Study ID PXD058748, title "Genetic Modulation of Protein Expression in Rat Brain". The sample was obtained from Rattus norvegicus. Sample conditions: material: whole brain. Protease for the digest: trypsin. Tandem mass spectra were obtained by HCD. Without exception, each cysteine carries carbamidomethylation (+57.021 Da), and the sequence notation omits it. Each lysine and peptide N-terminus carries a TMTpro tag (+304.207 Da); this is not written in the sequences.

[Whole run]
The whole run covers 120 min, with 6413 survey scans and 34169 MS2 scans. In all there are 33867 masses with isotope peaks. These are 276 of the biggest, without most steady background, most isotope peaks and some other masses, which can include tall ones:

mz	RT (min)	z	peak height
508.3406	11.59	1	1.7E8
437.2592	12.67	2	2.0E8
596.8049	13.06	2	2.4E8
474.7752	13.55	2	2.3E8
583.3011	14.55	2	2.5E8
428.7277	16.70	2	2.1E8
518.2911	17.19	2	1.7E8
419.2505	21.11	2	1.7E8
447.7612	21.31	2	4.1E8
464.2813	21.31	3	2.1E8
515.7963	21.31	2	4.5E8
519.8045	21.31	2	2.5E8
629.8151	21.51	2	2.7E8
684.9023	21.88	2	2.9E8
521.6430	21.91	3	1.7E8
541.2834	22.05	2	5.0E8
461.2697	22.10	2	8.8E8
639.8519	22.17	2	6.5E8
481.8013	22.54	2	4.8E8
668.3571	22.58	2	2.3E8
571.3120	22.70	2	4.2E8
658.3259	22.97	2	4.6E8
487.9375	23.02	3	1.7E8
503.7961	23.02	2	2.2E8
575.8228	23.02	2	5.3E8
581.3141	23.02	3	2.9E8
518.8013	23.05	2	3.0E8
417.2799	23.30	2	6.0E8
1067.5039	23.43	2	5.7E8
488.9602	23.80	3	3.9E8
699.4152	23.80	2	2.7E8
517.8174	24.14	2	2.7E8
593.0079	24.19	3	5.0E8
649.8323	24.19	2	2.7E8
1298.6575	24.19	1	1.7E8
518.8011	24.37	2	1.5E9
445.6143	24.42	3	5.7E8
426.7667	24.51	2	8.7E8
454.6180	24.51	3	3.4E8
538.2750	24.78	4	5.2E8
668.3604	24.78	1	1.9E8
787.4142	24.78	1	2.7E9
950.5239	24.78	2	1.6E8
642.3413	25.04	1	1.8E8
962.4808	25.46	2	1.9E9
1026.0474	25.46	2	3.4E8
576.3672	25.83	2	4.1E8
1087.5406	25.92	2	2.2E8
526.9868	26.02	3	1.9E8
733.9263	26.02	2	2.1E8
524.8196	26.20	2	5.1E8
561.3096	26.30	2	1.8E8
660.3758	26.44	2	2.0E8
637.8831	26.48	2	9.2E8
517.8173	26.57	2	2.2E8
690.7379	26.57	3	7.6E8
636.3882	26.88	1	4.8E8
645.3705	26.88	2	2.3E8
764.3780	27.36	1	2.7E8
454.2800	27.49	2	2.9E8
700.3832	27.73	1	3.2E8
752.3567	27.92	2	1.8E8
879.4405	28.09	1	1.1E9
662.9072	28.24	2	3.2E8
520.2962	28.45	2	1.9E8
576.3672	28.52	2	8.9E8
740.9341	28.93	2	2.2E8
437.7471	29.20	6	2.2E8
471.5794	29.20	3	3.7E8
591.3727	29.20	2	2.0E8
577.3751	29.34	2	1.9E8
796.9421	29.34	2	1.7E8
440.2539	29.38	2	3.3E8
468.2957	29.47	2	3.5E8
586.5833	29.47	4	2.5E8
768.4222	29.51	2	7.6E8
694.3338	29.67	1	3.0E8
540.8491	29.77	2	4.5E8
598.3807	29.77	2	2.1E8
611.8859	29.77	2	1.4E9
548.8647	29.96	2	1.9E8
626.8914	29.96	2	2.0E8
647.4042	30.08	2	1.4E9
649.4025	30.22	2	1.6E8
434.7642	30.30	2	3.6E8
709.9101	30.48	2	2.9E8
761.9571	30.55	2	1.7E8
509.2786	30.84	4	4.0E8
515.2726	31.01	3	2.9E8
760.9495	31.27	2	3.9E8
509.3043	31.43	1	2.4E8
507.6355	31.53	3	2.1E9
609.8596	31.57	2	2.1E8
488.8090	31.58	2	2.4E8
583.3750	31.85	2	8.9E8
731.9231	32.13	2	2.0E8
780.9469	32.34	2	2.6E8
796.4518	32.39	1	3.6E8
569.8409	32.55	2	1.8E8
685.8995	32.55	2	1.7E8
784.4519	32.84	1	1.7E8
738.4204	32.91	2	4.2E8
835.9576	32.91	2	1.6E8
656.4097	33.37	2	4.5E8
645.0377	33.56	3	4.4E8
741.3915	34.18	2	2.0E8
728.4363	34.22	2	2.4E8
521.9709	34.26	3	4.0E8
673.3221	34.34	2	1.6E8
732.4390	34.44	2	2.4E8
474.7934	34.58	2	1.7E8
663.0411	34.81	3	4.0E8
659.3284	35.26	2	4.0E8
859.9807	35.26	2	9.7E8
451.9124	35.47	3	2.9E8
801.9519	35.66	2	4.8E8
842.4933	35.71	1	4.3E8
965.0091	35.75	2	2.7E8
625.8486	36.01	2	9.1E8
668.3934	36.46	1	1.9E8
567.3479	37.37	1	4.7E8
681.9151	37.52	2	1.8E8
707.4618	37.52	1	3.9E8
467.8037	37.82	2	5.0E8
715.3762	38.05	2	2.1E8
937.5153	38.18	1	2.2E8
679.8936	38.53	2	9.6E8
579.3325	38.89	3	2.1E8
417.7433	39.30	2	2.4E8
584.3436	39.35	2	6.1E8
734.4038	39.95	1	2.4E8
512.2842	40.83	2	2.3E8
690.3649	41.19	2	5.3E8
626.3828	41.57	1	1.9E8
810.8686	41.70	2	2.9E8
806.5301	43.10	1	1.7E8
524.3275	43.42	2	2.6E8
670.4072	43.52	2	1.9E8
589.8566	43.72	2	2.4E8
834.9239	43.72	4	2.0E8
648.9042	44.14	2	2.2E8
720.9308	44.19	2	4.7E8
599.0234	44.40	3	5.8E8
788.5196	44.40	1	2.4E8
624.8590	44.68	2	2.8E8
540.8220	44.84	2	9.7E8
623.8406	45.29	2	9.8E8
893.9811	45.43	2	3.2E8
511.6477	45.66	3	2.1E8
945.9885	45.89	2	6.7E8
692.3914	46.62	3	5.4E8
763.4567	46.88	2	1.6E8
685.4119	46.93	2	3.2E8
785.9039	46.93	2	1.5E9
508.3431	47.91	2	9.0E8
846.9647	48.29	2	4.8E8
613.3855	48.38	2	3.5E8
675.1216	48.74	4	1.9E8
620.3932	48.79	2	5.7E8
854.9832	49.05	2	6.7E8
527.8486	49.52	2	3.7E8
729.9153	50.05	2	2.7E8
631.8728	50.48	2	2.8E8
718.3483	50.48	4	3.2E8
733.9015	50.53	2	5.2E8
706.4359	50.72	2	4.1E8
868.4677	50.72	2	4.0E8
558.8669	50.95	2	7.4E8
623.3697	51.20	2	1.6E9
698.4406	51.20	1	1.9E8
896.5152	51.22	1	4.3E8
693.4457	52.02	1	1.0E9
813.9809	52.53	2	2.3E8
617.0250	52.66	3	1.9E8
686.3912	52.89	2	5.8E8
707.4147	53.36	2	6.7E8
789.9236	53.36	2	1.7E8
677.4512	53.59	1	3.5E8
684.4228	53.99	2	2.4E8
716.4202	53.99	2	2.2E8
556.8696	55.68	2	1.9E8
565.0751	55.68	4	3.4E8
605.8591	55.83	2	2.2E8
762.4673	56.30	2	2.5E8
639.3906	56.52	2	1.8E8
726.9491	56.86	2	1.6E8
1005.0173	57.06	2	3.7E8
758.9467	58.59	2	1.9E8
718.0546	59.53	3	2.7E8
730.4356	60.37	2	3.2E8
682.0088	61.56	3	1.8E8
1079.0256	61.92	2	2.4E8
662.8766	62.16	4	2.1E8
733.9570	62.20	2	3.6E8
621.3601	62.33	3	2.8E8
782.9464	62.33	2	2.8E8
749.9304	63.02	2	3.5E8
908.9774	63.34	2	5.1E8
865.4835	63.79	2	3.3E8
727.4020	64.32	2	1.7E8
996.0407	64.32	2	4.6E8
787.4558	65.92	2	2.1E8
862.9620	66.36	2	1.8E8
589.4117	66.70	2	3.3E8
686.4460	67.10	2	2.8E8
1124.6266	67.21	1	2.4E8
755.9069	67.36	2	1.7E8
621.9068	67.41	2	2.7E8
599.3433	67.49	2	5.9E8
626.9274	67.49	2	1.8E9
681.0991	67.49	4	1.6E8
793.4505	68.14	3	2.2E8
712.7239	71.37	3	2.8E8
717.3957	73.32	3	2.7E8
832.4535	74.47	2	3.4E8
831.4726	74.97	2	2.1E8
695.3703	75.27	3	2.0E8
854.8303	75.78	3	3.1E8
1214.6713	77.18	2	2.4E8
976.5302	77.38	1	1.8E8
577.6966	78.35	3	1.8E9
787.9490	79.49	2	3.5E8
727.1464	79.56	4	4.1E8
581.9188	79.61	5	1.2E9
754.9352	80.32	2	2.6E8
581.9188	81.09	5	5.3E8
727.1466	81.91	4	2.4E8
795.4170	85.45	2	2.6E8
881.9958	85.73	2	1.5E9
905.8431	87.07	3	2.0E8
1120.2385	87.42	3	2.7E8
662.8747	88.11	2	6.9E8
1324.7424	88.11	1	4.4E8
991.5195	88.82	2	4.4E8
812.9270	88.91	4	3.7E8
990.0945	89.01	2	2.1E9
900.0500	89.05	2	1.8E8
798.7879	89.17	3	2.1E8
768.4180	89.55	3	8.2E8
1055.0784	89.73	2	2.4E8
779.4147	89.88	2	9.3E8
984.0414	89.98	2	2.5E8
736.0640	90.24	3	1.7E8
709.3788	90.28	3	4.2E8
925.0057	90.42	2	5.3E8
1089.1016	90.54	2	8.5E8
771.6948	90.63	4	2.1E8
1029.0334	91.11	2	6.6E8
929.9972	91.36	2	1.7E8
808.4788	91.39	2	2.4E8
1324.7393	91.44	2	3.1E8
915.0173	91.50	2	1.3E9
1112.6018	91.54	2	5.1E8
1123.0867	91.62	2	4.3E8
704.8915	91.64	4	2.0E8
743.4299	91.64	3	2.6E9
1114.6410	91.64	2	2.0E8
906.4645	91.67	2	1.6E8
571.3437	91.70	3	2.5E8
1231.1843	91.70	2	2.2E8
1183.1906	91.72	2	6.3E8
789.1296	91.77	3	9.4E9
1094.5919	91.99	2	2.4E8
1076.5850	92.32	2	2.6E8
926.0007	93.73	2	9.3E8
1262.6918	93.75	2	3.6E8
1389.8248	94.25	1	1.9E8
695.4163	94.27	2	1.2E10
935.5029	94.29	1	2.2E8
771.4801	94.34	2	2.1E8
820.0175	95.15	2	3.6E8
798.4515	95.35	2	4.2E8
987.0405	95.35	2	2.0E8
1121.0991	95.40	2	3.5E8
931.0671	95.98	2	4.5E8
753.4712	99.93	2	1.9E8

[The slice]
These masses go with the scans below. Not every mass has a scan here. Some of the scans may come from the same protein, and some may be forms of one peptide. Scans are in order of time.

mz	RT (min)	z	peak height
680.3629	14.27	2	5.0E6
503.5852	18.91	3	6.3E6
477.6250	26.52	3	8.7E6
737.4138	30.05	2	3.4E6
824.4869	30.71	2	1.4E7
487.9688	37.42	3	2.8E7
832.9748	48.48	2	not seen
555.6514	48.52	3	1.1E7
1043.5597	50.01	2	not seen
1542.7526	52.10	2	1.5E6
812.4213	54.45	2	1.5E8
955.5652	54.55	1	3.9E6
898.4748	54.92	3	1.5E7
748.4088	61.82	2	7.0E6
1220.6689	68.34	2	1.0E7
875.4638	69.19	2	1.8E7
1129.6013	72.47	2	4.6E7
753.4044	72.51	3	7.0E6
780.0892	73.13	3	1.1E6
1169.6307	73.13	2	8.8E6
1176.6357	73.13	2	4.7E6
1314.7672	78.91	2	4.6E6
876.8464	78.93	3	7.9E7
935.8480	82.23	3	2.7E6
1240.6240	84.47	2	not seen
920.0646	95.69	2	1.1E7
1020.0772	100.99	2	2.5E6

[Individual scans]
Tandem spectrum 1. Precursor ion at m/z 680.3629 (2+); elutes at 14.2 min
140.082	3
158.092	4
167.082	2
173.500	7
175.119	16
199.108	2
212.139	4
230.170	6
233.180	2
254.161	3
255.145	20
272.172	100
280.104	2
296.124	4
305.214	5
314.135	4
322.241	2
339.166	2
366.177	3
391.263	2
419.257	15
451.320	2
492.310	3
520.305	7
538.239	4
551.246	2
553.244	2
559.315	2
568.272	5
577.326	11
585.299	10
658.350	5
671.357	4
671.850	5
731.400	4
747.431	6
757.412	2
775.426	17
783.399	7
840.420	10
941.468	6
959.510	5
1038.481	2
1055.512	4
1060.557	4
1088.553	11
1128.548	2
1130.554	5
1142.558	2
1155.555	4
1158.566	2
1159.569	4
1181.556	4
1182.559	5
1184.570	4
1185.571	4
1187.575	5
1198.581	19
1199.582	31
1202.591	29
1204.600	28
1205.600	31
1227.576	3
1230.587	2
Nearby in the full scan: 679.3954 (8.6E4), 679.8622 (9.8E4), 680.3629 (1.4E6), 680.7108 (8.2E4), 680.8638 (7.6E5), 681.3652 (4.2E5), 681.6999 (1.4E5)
Labelled peaks:
y1-NH3 158.092
y1 175.119
PT internal 199.108
y2-H2O 254.161
y2-NH3 255.145
y2 272.172
PSE-H2O internal 296.124
tag ion 305.214
PSE internal 314.135
a1 391.263
b1 419.257
a2 492.310
b2 520.305
b3-H2O 559.315
y5-NH3 568.272
b3 577.326
y5 585.299
p-H2O++ 671.357
p-NH3++ 671.850
a5 747.431
b5-H2O 757.412
b5 775.426
y7 783.399
y8 840.420
y9 941.468
b7 959.510
a8 1060.557
b8 1088.553
ID: NTGPTPSEPR [firm]
From: Phosphatidylinositol 4,5-bisphosphate 5-phosphatase A (Inpp5j, Q9JMC1)

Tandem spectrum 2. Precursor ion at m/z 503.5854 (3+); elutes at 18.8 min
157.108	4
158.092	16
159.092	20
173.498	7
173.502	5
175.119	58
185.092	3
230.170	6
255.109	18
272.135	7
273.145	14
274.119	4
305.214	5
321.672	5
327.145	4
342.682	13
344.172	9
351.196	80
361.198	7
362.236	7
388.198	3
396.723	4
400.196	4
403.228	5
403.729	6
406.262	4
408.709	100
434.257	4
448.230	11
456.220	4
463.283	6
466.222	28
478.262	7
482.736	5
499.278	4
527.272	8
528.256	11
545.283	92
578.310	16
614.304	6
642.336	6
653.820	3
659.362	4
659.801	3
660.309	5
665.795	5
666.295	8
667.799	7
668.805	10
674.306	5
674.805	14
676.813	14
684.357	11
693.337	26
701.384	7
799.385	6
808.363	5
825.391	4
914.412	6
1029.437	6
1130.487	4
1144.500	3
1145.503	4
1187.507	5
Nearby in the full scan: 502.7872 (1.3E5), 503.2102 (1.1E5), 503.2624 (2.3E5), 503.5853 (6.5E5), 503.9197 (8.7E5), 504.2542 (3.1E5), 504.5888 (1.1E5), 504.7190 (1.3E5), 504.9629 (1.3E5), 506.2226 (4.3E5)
Labelled peaks:
y1-H2O 157.108
y1-NH3 158.092
imm. W 159.092
y1 175.119
PS internal 185.092
DR internal 272.135
y4++ 273.145
SW internal 274.119
tag ion 305.214
y5-NH3++ 342.682
y2-NH3 344.172
y5++ 351.196
y2 361.198
b1 362.236
y6-NH3++ 400.196
y6++ 408.709
y3 448.230
DRPS internal 456.220
b2 463.283
y7++ 466.222
b6++ 482.736
y4-H2O 527.272
y4-NH3 528.256
y4 545.283
b3 578.310
y5-NH3 684.357
b4 693.337
y5 701.384
y6-NH3 799.385
b5 808.363
y7-NH3 914.412
y8-NH3 1029.437
y9-NH3 1130.487
ID: GTDDDRPSWR [firm]
From: Eukaryotic translation initiation factor 3 subunit A (Eif3a, Q1JU68)

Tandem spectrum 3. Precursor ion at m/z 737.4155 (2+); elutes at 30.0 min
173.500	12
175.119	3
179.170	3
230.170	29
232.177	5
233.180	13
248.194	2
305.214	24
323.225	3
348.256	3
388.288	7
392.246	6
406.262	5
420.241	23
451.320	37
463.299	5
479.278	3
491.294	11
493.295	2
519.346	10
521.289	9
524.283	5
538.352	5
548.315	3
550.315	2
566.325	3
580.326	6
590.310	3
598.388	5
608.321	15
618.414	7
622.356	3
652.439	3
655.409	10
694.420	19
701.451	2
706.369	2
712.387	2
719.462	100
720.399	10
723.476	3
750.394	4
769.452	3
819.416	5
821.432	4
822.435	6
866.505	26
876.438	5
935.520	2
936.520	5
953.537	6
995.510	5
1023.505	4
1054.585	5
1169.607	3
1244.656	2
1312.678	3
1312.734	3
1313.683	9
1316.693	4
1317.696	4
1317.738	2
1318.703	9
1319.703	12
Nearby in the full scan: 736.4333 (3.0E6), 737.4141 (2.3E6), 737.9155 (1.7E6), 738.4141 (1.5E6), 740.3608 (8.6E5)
Labelled peaks:
tag ion 305.214
a1 392.246
b1 420.241
y1 451.320
a2 493.295
b2 521.289
a3 580.326
b3-H2O 590.310
y2 598.388
b3 608.321
y3 655.409
y4 769.452
b5 819.416
y5 866.505
b6 876.438
y6-H2O 935.520
y6 953.537
a7 995.510
b7 1023.505
y7 1054.585
ID: DTSPNGFK [firm]
From: Neuroendocrine convertase 1 (Pcsk1, P28840)

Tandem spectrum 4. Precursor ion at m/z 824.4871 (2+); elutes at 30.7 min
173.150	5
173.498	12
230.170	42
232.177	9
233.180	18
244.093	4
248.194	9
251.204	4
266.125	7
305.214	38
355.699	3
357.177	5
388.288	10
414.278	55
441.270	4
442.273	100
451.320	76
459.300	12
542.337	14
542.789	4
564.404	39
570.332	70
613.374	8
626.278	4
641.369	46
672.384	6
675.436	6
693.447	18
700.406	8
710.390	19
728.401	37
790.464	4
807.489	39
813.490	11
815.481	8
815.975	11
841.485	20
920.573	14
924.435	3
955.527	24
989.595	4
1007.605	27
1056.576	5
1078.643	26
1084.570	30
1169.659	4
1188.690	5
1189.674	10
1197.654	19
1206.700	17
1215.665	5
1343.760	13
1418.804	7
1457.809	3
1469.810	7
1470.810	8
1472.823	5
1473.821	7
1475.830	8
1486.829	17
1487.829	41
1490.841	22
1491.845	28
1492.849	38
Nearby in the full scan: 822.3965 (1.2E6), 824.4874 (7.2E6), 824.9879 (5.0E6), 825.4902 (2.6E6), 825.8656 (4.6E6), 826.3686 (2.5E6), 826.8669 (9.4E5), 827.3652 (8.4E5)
Labelled peaks:
NE internal 244.093
tag ion 305.214
b4-H2O++ 355.699
INE internal 357.177
a1 414.278
b1 442.273
y1 451.320
a2 542.337
b7++ 542.789
y2 564.404
b2 570.332
a3 613.374
b3 641.369
y3-H2O 675.436
y3 693.447
a4 700.406
b4-H2O 710.390
b4 728.401
y4-NH3 790.464
y4 807.489
a5 813.490
p-H2O++ 815.481
p-NH3++ 815.975
b5 841.485
y5 920.573
b6 955.527
y6-H2O 989.595
y6 1007.605
a7 1056.576
y7 1078.643
b7 1084.570
a8 1169.659
y8-H2O 1188.690
y8-NH3 1189.674
b8 1197.654
y8 1206.700
ID: HQASINELK [firm]
From: Band 4.1-like protein 1 (Epb41l1, Q9WTP0)

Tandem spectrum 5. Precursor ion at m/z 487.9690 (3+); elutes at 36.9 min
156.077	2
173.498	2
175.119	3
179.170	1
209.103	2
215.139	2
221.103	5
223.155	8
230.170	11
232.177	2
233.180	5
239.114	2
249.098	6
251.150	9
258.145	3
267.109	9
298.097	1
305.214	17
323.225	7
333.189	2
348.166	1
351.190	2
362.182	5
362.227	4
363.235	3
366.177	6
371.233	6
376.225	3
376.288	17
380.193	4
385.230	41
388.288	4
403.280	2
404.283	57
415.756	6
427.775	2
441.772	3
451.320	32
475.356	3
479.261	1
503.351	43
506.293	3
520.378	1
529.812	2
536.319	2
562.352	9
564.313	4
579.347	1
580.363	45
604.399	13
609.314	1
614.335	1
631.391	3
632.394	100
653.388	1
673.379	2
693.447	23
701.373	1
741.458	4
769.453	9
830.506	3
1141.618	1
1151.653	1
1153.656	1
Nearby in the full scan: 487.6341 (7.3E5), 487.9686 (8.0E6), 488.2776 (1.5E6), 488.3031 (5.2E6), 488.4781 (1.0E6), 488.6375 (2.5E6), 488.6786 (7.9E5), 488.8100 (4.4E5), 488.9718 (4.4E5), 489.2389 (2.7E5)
Labelled peaks:
HL-CO internal 223.155
EH-CO internal 239.114
EH-H2O internal 249.098
HL internal 251.150
EH internal 267.109
tag ion 305.214
VEH-H2O internal 348.166
EHL-H2O internal 362.182
VEH internal 366.177
b4-H2O++ 376.225
a1 376.288
EHL internal 380.193
b4++ 385.230
b1 404.283
y4++ 415.756
b5++ 441.772
y1 451.320
a2 475.356
VEHL internal 479.261
b2 503.351
b6++ 506.293
y6++ 529.812
y2-H2O 562.352
y2 580.363
a3 604.399
b3 632.394
y3 693.447
a4 741.458
b4 769.453
y4 830.506
ID: VVEHLEK [firm]
From: Dipeptidyl peptidase 3 (Dpp3, O55096)

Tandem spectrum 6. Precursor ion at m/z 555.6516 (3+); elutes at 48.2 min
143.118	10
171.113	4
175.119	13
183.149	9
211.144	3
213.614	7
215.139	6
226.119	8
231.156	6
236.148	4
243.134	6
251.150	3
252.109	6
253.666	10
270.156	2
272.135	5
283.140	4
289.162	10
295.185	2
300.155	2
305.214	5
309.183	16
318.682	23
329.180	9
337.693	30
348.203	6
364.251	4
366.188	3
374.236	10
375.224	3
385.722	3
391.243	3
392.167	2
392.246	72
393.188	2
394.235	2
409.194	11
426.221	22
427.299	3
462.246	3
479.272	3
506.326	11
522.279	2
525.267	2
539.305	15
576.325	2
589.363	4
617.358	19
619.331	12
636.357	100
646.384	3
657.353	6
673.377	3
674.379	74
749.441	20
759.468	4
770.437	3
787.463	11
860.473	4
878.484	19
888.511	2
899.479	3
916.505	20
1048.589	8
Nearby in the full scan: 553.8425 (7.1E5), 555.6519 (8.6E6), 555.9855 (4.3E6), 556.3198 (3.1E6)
Labelled peaks:
GL-CO internal 143.118
GL internal 171.113
y1 175.119
LP-CO internal 183.149
LP internal 211.144
y3++ 213.614
LE-CO internal 215.139
PQ internal 226.119
LE internal 243.134
LH internal 251.150
HN internal 252.109
y4++ 270.156
y2-NH3 272.135
PQG internal 283.140
y2 289.162
GLE internal 300.155
tag ion 305.214
y5++ 318.682
PLH internal 348.203
a1 364.251
y6++ 375.224
b1 392.246
y3-NH3 409.194
y3 426.221
PLHN internal 462.246
y4-NH3 522.279
PQGLE internal 525.267
y4 539.305
a3 589.363
b3 617.358
y5-NH3 619.331
y5 636.357
a4 646.384
b4-NH3 657.353
b4 674.379
y6 749.441
a5 759.468
b5-NH3 770.437
b5 787.463
y7-H2O 860.473
y7 878.484
a6 888.511
b6-NH3 899.479
b6 916.505
y9 1048.589
ID: SPQGLELPLHNR [firm]
From: Ankyrin 2 (Ank2, A0A0G2KAS9)

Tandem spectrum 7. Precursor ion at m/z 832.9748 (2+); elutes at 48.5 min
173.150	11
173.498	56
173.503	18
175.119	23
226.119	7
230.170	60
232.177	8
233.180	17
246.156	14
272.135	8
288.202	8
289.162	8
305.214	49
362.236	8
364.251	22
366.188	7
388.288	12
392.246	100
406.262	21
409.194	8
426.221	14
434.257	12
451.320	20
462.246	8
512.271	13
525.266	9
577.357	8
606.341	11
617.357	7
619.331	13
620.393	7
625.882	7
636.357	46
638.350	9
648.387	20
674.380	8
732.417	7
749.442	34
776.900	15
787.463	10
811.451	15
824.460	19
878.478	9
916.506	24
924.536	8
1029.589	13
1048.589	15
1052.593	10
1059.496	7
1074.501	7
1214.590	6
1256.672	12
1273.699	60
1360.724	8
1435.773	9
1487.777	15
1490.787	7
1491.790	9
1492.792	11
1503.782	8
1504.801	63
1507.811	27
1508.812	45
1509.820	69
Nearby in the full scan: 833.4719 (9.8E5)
Same neutral mass as scan 6, in a different charge state and at about the same time. Shared peaks include scan 6's b6, y1, y2, y3, y5, y6, y7 and y9.
Labelled peaks:
y1 175.119
y2-NH3 272.135
y2 289.162
tag ion 305.214
a1 364.251
b1 392.246
y3-NH3 409.194
y3 426.221
PLHN internal 462.246
PQGLE internal 525.266
b3 617.357
y5-NH3 619.331
y5 636.357
PQGLEL internal 638.350
b4 674.380
y6-NH3 732.417
y6 749.442
b5 787.463
p-NH3++ 824.460
y7 878.478
b6 916.506
b7 1029.589
y9 1048.589
y11-NH3 1256.672
y11 1273.699
ID: SPQGLELPLHNR [firm]
From: Ankyrin 2 (Ank2, A0A0G2KAS9)

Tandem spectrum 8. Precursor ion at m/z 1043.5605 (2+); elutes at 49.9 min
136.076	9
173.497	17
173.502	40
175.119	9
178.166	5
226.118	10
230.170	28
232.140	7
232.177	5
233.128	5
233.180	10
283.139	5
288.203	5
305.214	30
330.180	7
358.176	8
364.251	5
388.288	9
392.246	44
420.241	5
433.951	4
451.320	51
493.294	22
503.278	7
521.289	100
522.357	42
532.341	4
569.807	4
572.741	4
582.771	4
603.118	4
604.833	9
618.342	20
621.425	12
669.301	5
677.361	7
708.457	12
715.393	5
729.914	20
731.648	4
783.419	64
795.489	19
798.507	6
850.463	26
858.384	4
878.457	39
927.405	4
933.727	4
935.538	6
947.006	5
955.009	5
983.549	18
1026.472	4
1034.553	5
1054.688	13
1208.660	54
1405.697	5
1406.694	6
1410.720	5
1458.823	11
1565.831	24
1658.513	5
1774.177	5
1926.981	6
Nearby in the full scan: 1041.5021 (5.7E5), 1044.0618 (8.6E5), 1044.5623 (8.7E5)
Labelled peaks:
imm. Y 136.076
PQ internal 226.118
PQG internal 283.139
tag ion 305.214
PPY internal 358.176
a1 364.251
b1 392.246
y1 451.320
a2 493.294
b2-H2O 503.278
b2 521.289
y2 522.357
y9++ 604.833
b3 618.342
y3 621.425
y10-H2O++ 677.361
y4 708.457
b4 715.393
y12++ 783.419
y5 795.489
a5 850.463
b5 878.457
y7 983.549
p-H2O++ 1034.553
y9 1208.660
y12 1565.831
ID: SEPPYPQGMSSVAK [firm]
From: Ribosomal protein S6 kinase (Rps6ka5, D3ZY17)

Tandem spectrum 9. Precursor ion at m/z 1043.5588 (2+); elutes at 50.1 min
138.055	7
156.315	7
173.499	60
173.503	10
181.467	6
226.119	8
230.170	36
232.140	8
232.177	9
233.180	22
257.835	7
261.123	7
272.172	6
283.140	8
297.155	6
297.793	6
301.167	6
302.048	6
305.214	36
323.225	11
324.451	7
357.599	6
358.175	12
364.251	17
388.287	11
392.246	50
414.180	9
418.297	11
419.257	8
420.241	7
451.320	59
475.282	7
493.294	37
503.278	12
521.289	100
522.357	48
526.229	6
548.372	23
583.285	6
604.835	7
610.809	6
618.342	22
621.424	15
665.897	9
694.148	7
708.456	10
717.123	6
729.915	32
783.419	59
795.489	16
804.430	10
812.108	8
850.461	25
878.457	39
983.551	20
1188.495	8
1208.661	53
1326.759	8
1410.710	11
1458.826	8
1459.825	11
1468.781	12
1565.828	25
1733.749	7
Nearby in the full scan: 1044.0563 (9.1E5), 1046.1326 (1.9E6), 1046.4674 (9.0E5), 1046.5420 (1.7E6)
The same precursor as scan 8 and at about the same time. The peaks in common include that scan's y3, y4, y5, y7, y9, y9++, y12 and y12++.
Labelled peaks:
PQ internal 226.119
PY internal 261.123
PQG internal 283.140
tag ion 305.214
PPY internal 358.175
a1 364.251
b1 392.246
PQGM internal 414.180
y1 451.320
a2 493.294
b2-H2O 503.278
b2 521.289
y2 522.357
PPYPQ internal 583.285
y9++ 604.835
b3 618.342
y3 621.424
y4 708.456
y12++ 783.419
y5 795.489
a5 850.461
b5 878.457
y7 983.551
y9 1208.661
y11 1468.781
y12 1565.828
ID: SEPPYPQGMSSVAK [firm]
From: Ribosomal protein S6 kinase (Rps6ka5, D3ZY17)

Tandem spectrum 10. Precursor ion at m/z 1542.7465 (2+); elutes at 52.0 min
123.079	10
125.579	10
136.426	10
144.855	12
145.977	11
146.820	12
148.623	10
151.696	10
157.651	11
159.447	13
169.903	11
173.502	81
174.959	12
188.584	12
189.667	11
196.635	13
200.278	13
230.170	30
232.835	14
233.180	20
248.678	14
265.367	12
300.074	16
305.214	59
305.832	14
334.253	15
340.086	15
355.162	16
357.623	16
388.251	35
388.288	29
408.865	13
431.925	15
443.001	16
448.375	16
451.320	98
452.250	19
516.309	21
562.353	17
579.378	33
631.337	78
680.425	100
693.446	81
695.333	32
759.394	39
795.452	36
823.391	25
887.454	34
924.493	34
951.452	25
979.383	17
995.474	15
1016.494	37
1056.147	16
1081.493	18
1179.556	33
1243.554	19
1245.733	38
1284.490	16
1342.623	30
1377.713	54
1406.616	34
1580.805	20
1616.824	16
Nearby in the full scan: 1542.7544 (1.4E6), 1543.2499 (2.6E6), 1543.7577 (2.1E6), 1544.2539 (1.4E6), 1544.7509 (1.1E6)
Labelled peaks:
tag ion 305.214
PGAE internal 355.162
y1 451.320
b1 452.250
b2-CH4SO 516.309
y2-NH3 562.353
y2 579.378
b3-CH4SO 631.337
y3 680.425
b3 695.333
b4-CH4SO 759.394
y4 795.452
b4 823.391
b5-CH4SO 887.454
y5 924.493
b5 951.452
b6-CH4SO 1016.494
b7-CH4SO 1179.556
b7 1243.554
b8-CH4SO 1342.623
y10 1377.713
b8 1406.616
ID: M[Oxidation]QDQQEYYVTTPGAEVEDTQK [firm]
From: Ankyrin 2 (Ank2, A0A0G2KAS9)

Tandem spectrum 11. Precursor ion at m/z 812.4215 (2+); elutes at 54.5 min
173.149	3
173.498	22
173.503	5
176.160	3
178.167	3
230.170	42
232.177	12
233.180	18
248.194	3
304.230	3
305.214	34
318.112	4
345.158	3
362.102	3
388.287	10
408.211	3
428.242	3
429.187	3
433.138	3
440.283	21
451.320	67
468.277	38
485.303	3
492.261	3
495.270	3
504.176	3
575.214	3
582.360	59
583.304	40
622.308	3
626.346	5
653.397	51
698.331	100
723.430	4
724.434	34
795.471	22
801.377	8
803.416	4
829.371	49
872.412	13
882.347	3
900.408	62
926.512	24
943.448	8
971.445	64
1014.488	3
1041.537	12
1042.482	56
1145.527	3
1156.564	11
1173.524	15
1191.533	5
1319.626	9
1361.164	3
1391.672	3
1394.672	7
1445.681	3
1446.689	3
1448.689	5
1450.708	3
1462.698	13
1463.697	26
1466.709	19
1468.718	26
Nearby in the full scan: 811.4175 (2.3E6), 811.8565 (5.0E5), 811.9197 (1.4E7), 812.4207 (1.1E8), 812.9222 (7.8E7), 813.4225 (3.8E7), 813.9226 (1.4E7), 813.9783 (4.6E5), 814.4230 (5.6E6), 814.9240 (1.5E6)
Labelled peaks:
tag ion 305.214
DMA internal 318.112
MAAA internal 345.158
DDM internal 362.102
DDMA internal 433.138
a1 440.283
y1 451.320
b1 468.277
y2 582.360
b2 583.304
y3 653.397
b3 698.331
y4 724.434
y5 795.471
a4 801.377
p-H2O++ 803.416
b4 829.371
a5 872.412
b5 900.408
y6 926.512
a6 943.448
b6 971.445
a7 1014.488
y7 1041.537
b7 1042.482
a8 1145.527
y8 1156.564
b8 1173.524
ID: YDDMAAAMK [firm]
From: 14-3-3 protein beta/alpha (Ywhab, P35213) (or a close relative)

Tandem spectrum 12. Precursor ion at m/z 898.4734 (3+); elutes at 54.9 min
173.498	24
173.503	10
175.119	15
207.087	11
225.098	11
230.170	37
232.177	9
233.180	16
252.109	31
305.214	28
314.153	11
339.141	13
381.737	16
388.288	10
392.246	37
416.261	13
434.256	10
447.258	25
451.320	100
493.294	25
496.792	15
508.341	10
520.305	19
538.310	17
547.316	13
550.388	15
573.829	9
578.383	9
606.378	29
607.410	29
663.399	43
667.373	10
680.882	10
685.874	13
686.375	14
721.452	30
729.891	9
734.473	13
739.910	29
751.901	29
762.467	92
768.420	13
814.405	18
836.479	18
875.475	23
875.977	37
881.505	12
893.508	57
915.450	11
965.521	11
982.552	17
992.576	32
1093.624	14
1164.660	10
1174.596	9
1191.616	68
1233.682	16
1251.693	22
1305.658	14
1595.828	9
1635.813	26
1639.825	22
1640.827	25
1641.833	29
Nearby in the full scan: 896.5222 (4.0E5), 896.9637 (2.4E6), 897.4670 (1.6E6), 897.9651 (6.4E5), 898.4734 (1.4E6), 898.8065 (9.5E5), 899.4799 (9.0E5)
Labelled peaks:
SH-H2O internal 207.087
SH internal 225.098
HN internal 252.109
tag ion 305.214
SHN internal 339.141
b1 392.246
y1 451.320
b2 493.294
y2 550.388
a3 578.383
b3 606.378
y3 607.410
b4 663.399
b11-H2O++ 685.874
b11-H2O++ 13C 686.375
y4 721.452
a5 734.473
b12++ 751.901
b5 762.467
y5 836.479
b6 893.508
y6 965.521
b7 992.576
b8 1093.624
b9 1164.660
y8-NH3 1174.596
y8 1191.616
b10-H2O 1233.682
b10 1251.693
y9 1305.658
ID: STIGVMVTASHNPEEDNGVK [firm]
From: Phosphoacetylglucosamine mutase (Pgm3, A6I1U8)

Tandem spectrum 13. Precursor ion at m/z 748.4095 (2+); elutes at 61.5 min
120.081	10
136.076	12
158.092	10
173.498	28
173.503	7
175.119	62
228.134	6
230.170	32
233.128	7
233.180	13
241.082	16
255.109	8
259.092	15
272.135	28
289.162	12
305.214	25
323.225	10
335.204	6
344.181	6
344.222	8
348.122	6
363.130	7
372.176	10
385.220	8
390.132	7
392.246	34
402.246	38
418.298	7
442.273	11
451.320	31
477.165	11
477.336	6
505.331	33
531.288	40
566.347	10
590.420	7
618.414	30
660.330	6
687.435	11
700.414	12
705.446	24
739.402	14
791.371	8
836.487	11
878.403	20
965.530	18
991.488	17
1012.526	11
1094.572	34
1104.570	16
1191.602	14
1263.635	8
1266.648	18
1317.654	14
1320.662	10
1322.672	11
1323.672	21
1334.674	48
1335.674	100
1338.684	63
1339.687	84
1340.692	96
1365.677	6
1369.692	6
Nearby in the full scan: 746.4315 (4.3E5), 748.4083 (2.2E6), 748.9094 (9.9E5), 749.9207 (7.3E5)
Labelled peaks:
y1-NH3 158.092
y1 175.119
y2-NH3 272.135
y2 289.162
tag ion 305.214
SME internal 348.122
EEI internal 372.176
y3-NH3 385.220
MEE internal 390.132
b1 392.246
y3 402.246
SMEE internal 477.165
a2 477.336
b2 505.331
y4 531.288
a3 590.420
b3 618.414
y5 660.330
b4-H2O 687.435
b4 705.446
p-H2O++ 739.402
y6 791.371
b5 836.487
y7 878.403
b6 965.530
y8 991.488
b7 1094.572
y9 1104.570
ID: SLISMEEINR [firm]
From: Translin-associated protein X (Tsnax, Q9JHB5)

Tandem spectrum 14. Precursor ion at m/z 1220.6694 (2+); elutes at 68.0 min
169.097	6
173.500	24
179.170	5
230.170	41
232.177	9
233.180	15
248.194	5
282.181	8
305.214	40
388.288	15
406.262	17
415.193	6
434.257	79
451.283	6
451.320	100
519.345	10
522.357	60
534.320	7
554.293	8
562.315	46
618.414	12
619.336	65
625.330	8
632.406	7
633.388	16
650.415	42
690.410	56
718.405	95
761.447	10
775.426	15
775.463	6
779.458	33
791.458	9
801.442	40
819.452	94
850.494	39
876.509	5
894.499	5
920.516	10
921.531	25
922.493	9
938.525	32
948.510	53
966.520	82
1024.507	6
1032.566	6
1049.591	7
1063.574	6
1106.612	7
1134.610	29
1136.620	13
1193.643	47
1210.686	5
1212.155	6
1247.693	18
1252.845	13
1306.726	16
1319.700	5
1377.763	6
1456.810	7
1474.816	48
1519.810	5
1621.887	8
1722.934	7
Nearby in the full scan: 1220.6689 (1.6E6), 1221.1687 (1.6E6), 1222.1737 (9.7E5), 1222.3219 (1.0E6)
Labelled peaks:
PA internal 169.097
PAI internal 282.181
tag ion 305.214
a1 406.262
b1 434.257
y1 451.320
y2 522.357
a2 534.320
PAIGSQ internal 554.293
b2 562.315
b3 619.336
y3-H2O 632.406
y3-NH3 633.388
y3 650.415
a4 690.410
b4 718.405
y4-H2O 761.447
y4 779.458
a5 791.458
b5-H2O 801.442
b5 819.452
y5 850.494
y6 921.531
a6 938.525
b6-H2O 948.510
b6 966.520
y7-NH3 1032.566
y7 1049.591
b7 1063.574
a8 1106.612
b8 1134.610
y8 1136.620
y9 1193.643
p-NH3++ 1212.155
b9 1247.693
y10 1306.726
y11 1377.763
y12-H2O 1456.810
y12 1474.816
b12 1519.810
y13 1621.887
y14 1722.934
ID: EQGVTFPAIGSQAAEQAK [firm]
From: RCG55706 (Stam, A0A0G2K9W6)

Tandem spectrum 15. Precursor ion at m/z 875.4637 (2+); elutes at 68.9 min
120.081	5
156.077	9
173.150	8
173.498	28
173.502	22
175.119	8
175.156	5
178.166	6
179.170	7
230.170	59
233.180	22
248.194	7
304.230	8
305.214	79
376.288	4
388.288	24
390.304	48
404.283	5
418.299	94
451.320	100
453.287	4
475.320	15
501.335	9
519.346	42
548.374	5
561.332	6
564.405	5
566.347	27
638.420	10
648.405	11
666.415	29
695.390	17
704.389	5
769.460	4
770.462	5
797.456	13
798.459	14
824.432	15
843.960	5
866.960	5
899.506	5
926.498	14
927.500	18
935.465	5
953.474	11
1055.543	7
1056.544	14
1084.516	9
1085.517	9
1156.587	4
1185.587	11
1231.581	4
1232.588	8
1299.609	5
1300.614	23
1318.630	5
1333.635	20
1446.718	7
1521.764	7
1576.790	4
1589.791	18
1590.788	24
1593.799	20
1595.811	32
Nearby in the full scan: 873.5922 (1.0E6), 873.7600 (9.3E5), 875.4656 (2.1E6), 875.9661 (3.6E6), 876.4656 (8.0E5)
Labelled peaks:
imm. F 120.081
tag ion 305.214
a1 390.304
b1 418.299
y1 451.320
b2-H2O 501.335
b2 519.346
y2 566.347
a3 638.420
b3-H2O 648.405
b3 666.415
y3 695.390
a4 769.460
b4 797.456
y4 824.432
p-NH3++ 866.960
b5 926.498
y5-H2O 935.465
y5 953.474
b6 1055.543
y6 1084.516
y6 13C 1085.517
y7 1231.581
b8 1299.609
ID: LTFMEEEDK [firm]
From: Dipeptidyl peptidase 3 (Dpp3, O55096)

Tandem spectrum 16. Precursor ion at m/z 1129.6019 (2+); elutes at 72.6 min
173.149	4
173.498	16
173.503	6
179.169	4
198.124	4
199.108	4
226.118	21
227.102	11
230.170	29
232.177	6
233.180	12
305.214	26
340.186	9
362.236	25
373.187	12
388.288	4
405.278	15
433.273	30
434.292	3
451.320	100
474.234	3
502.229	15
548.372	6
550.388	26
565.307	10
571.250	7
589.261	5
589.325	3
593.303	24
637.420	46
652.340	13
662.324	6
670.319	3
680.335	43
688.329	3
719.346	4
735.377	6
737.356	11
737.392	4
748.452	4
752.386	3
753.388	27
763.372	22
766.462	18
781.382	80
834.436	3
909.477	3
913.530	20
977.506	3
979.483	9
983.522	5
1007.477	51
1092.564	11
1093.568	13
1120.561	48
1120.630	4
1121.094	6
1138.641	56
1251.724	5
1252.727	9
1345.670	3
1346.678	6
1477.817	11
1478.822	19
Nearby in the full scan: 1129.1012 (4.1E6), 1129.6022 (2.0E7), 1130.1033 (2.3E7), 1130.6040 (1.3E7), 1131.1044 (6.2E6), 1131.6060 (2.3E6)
Labelled peaks:
PQ-CO internal 198.124
TP internal 199.108
PQ internal 226.118
PE internal 227.102
tag ion 305.214
PEL internal 340.186
b1 362.236
PQF internal 373.187
a2 405.278
b2 433.273
y1-NH3 434.292
y1 451.320
PQFE internal 502.229
y2 550.388
a3 565.307
PQFES internal 589.261
b3 593.303
y3 637.420
a4 652.340
b4-H2O 662.324
b4 680.335
PQFESV internal 688.329
y4-H2O 748.452
a5 753.388
b5-H2O 763.372
y4 766.462
b5 781.382
y5 913.530
a7 979.483
b7 1007.477
a8 1092.564
a8 13C 1093.568
b8 1120.561
y7-H2O 1120.630
p-NH3++ 1121.094
y7 1138.641
y8 1251.724
b10 1345.670
y10 1477.817
y10 13C 1478.822
ID: GACSTPELPQFESVK [firm]
From: Band 4.1-like protein 1 (Epb41l1, Q9WTP0)

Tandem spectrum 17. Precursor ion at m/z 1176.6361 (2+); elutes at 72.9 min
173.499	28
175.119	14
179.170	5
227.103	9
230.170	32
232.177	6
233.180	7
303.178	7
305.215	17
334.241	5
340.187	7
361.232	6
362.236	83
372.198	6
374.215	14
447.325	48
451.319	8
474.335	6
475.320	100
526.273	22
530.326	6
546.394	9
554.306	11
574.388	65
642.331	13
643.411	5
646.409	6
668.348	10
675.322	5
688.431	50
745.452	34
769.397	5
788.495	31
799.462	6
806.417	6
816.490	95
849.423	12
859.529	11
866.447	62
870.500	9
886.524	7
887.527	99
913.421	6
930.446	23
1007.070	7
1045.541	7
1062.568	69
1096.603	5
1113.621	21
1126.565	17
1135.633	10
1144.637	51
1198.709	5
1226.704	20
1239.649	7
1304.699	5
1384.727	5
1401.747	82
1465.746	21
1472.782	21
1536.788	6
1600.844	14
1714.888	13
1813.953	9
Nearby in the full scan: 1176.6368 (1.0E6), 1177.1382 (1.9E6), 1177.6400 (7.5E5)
Labelled peaks:
y1 175.119
PE internal 227.103
y3 303.178
tag ion 305.215
a1 334.241
PEL internal 340.187
b1 362.236
y4 374.215
a2 447.325
b2 475.320
a3 546.394
y6-CH4SO 554.306
b3 574.388
y8-CH4SO 668.348
y7 675.322
b4 688.431
b5 745.452
y9-CH4SO 769.397
a6 788.495
b6-NH3 799.462
b6 816.490
a7 859.529
y10-CH4SO 866.447
b7-NH3 870.500
b7 887.527
y10-NH3 913.421
y10 930.446
y12-CH4SO 1062.568
b9-NH3 1096.603
b9 1113.621
y12 1126.565
p-CH4SO++ 1144.637
a10 1198.709
b10 1226.704
y13 1239.649
y14-CH4SO 1304.699
y15-CH4SO 1401.747
y15 1465.746
y16-CH4SO 1472.782
y16 1536.788
y18-CH4SO 1600.844
y19-CH4SO 1714.888
y20-CH4SO 1813.953
ID: GIVNGAAPELPVPTGGPM[Oxidation]AGAR [firm]
From: V-type proton ATPase subunit B, brain isoform (Atp6v1b2, P62815)

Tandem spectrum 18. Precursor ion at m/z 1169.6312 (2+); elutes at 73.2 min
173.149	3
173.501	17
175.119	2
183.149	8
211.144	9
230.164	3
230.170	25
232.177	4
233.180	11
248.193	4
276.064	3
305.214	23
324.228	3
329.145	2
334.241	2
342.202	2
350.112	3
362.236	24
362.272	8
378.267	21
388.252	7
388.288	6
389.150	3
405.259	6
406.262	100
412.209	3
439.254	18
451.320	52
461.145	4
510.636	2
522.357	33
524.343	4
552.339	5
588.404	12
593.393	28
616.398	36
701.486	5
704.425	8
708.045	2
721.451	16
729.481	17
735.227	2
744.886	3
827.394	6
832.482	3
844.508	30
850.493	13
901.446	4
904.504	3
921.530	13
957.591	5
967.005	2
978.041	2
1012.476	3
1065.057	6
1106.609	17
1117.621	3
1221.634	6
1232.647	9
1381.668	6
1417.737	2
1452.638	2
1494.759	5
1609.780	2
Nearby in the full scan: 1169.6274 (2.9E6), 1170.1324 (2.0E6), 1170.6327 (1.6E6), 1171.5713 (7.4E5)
Labelled peaks:
PL-CO internal 183.149
PL internal 211.144
CD internal 276.064
tag ion 305.214
PLI internal 324.228
QAE internal 329.145
LID internal 342.202
a1 378.267
DLC internal 389.150
b1 406.262
PLID internal 439.254
y1 451.320
CDGQ internal 461.145
y2 522.357
PLIDL internal 552.339
a3 588.404
y3 593.393
b3 616.398
a4 701.486
y4-NH3 704.425
y4 721.451
b4 729.481
y5-H2O 832.482
b5 844.508
y5 850.493
y6-NH3 904.504
y6 921.530
b6 957.591
y15++ 967.005
y8 1106.609
b7 1117.621
y9 1221.634
b8 1232.647
y10 1381.668
b10 1417.737
y11 1494.759
y12 1609.780
ID: TPLIDLCDGQAEQAAK [firm]
From: Family with sequence similarity 120 member A (Fam120a, D4AB03)

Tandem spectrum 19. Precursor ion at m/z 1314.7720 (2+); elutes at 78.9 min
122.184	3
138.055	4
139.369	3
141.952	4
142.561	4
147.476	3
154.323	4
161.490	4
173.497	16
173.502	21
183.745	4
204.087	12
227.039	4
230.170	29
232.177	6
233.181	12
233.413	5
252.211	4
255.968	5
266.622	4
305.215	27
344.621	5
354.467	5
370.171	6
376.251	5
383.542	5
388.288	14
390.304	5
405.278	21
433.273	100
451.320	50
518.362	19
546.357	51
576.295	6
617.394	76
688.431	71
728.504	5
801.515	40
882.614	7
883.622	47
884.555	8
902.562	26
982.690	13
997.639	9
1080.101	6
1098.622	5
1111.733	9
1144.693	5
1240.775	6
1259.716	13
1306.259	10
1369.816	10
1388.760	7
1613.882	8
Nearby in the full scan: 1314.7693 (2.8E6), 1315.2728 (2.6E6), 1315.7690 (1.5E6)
Labelled peaks:
tag ion 305.215
a1 405.278
b1 433.273
y1 451.320
a2 518.362
b2 546.357
b3 617.394
b4 688.431
b5 801.515
y2 883.622
b6-H2O 884.555
b6 902.562
y3 982.690
b7-H2O 997.639
y4 1111.733
b8 1144.693
y5 1240.775
b9 1259.716
p-NH3++ 1306.259
y6 1369.816
b10 1388.760
y8 1613.882
ID: QLAALTLEDEEEVKK [firm]
From: 1-phosphatidylinositol 4,5-bisphosphate phosphodiesterase beta-1 (Plcb1, P10687)

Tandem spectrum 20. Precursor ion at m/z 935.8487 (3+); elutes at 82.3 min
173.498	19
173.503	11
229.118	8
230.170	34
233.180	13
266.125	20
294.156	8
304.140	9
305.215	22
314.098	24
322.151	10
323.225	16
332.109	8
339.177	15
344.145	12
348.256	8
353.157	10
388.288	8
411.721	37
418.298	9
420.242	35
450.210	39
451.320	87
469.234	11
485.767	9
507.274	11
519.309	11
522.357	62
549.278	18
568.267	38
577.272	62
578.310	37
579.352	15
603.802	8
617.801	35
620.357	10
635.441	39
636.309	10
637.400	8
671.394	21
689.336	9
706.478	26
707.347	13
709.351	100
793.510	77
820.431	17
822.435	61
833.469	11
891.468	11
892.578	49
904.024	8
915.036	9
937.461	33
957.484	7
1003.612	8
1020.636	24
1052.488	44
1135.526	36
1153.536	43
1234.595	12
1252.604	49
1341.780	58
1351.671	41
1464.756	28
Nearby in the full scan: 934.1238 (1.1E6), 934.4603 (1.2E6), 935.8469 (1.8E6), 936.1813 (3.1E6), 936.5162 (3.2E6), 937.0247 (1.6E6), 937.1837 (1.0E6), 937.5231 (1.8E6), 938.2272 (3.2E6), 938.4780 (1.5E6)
Labelled peaks:
ID internal 229.118
HQ internal 266.125
PSH-H2O internal 304.140
tag ion 305.215
DDT-H2O internal 314.098
PSH internal 322.151
DDT internal 332.109
IDD internal 344.145
SHQ internal 353.157
b1 420.242
PSHQ internal 450.210
y1 451.320
b2 507.274
y2 522.357
PSHQV internal 549.278
b3 578.310
y8++ 579.352
y3 635.441
PSHQVS internal 636.309
y10++ 671.394
y4 706.478
b4 709.351
y5 793.510
b5 822.435
y6 892.578
b6 937.461
b15++ 957.484
y7-NH3 1003.612
y7 1020.636
b7 1052.488
b8-H2O 1135.526
b8 1153.536
b9-H2O 1234.595
b9 1252.604
y10 1341.780
b10 1351.671
b11 1464.756
ID: DSAMIDDTVVIPSHQVSALAK [firm]
From: Ankyrin 2 (Ank2, A0A0G2KAS9)

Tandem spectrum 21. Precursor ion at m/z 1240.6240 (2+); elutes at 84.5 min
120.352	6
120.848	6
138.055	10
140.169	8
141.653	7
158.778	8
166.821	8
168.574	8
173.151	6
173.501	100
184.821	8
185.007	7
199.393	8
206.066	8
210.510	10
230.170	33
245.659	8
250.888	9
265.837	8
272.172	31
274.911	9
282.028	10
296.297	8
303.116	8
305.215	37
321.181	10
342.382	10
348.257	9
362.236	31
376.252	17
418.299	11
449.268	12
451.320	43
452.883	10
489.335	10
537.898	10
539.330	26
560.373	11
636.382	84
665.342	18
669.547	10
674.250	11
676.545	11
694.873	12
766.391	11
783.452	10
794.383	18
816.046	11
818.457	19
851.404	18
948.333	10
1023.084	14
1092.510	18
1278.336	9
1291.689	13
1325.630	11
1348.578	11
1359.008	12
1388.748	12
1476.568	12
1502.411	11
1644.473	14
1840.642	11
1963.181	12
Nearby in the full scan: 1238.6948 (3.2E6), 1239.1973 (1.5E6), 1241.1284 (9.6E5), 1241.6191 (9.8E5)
Labelled peaks:
y2 272.172
tag ion 305.215
b1 362.236
b2 449.268
y5 539.330
y6 636.382
b4 665.342
y13++ 694.873
a5 766.391
y7 783.452
b5 794.383
b6 851.404
b9 1092.510
y12 1291.689
b12-H2O 1325.630
y13 1388.748
ID: GSSEEGPSGPPGPWAFPPAVPR [firm]
From: Phosphatidylinositol 4,5-bisphosphate 5-phosphatase A (Inpp5j, Q9JMC1)

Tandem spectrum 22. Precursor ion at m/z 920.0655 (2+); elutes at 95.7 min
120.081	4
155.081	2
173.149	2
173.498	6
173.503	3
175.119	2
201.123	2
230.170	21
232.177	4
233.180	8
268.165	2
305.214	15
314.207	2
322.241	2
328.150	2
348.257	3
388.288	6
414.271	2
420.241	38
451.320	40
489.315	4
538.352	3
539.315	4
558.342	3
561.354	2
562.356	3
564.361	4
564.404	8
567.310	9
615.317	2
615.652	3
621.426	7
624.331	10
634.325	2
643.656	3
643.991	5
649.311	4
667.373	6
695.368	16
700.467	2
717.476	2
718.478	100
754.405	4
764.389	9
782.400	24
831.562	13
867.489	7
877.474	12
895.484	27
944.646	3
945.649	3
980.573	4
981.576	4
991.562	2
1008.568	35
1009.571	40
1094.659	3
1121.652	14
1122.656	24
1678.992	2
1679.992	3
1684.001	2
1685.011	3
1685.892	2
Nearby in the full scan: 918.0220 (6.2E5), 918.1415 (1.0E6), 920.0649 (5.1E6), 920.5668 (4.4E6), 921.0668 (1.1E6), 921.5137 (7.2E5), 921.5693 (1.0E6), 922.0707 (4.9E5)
Labelled peaks:
imm. F 120.081
PG internal 155.081
SL internal 201.123
LPG internal 268.165
tag ion 305.214
SLL internal 314.207
b1 420.241
y1 451.320
a2 539.315
y2 564.404
b2 567.310
y3 621.426
b3 624.331
a4 667.373
b4 695.368
y4-H2O 700.467
y4 718.478
a5 754.405
b5-H2O 764.389
b5 782.400
y5 831.562
a6 867.489
b6-H2O 877.474
b6 895.484
y6 944.646
y6 13C 945.649
a7 980.573
a7 13C 981.576
b7 1008.568
b7 13C 1009.571
b8 1121.652
ID: DFGASLLLPGLK [firm]
From: Small ribosomal subunit protein mS27 (Mrps27, D4A3E8)

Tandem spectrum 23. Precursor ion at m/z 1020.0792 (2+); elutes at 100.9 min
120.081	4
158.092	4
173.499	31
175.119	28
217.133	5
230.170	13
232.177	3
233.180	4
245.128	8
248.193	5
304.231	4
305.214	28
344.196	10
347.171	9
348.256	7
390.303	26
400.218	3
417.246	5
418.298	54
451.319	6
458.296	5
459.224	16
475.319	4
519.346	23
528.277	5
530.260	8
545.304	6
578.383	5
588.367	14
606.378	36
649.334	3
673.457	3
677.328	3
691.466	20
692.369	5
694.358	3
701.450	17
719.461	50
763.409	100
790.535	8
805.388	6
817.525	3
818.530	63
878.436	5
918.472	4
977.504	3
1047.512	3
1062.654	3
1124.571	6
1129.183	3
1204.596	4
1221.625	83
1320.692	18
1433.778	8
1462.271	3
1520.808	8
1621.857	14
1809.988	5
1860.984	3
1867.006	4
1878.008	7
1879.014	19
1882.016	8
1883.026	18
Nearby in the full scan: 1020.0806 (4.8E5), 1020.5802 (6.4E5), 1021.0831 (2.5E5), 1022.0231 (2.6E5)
Labelled peaks:
imm. F 120.081
y1-NH3 158.092
y1 175.119
PF-CO internal 217.133
PF internal 245.128
tag ion 305.214
VPF internal 344.196
AFQ internal 347.171
a1 390.303
y3-NH3 400.218
y3 417.246
b1 418.298
PFVD internal 459.224
b2 519.346
y4-NH3 528.277
PFVDA internal 530.260
y4 545.304
a3 578.383
b3-H2O 588.367
b3 606.378
PFVDAF internal 677.328
a4 691.466
y5 692.369
b4-H2O 701.450
b4 719.461
y6 763.409
a5 790.535
b5 818.530
y7 878.436
y8 977.504
b7 1062.654
y9 1124.571
y10-NH3 1204.596
y10 1221.625
y11 1320.692
y12 1433.778
y13 1520.808
y14 1621.857
ID: LTSLVPFVDAFQLER [firm]
From: Eukaryotic translation initiation factor 3 subunit A (Eif3a, Q1JU68)

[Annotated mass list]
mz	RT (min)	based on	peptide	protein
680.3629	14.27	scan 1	NTGPTPSEPR	Inpp5j
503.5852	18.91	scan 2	GTDDDRPSWR	Eif3a
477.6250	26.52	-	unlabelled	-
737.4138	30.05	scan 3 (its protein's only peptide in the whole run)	DTSPNGFK	Pcsk1 (rests on one peptide)
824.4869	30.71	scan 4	HQASINELK	Epb41l1
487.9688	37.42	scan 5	VVEHLEK	Dpp3
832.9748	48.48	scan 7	SPQGLELPLHNR	Ank2
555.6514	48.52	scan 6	SPQGLELPLHNR	Ank2
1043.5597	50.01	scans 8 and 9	SEPPYPQGMSSVAK	Rps6ka5
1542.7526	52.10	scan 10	M[Oxidation]QDQQEYYVTTPGAEVEDTQK	Ank2
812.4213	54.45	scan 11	YDDMAAAMK	Ywhab (or a close relative)
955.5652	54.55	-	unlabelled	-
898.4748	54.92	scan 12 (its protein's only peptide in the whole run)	STIGVMVTASHNPEEDNGVK	Pgm3 (rests on one peptide)
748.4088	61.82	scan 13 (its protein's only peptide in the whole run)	SLISMEEINR	Tsnax (rests on one peptide)
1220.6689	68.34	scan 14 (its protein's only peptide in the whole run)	EQGVTFPAIGSQAAEQAK	Stam (rests on one peptide)
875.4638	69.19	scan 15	LTFMEEEDK	Dpp3
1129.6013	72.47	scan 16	GACSTPELPQFESVK	Epb41l1
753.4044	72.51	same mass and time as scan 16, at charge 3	GACSTPELPQFESVK	Epb41l1
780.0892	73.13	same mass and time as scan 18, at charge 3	TPLIDLCDGQAEQAAK	Fam120a
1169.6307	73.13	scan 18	TPLIDLCDGQAEQAAK	Fam120a
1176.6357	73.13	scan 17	GIVNGAAPELPVPTGGPM[Oxidation]AGAR	Atp6v1b2
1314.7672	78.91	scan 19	QLAALTLEDEEEVKK	Plcb1
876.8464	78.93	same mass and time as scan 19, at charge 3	QLAALTLEDEEEVKK	Plcb1
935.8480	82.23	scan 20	DSAMIDDTVVIPSHQVSALAK	Ank2
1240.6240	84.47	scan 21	GSSEEGPSGPPGPWAFPPAVPR	Inpp5j
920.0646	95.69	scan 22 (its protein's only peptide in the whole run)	DFGASLLLPGLK	Mrps27 (rests on one peptide)
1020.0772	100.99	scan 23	LTSLVPFVDAFQLER	Eif3a

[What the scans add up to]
- Scans 1 and 21: 2 peptides of Phosphatidylinositol 4,5-bisphosphate 5-phosphatase A (Inpp5j, Q9JMC1). These scans cover residues 47-56 and 930-951 of its 1001 residues.
- Scans 2 and 23: 2 peptides of Eukaryotic translation initiation factor 3 subunit A (Eif3a, Q1JU68). These scans cover residues 455-469 and 981-990 of its 1354 residues.
- Scans 4 and 16: 2 peptides of Band 4.1-like protein 1 (Epb41l1, Q9WTP0). These scans cover residues 507-515 and 681-695 of its 879 residues.
- Scans 5 and 15: 2 peptides of Dipeptidyl peptidase 3 (Dpp3, O55096). These scans cover residues 258-264 and 424-432 of its 738 residues.
- Scans 6, 7, 10 and 20: 3 peptides of Ankyrin 2 (Ank2, A0A0G2KAS9). These scans cover residues 933-953, 2417-2428 and 3762-3782 of its 4013 residues.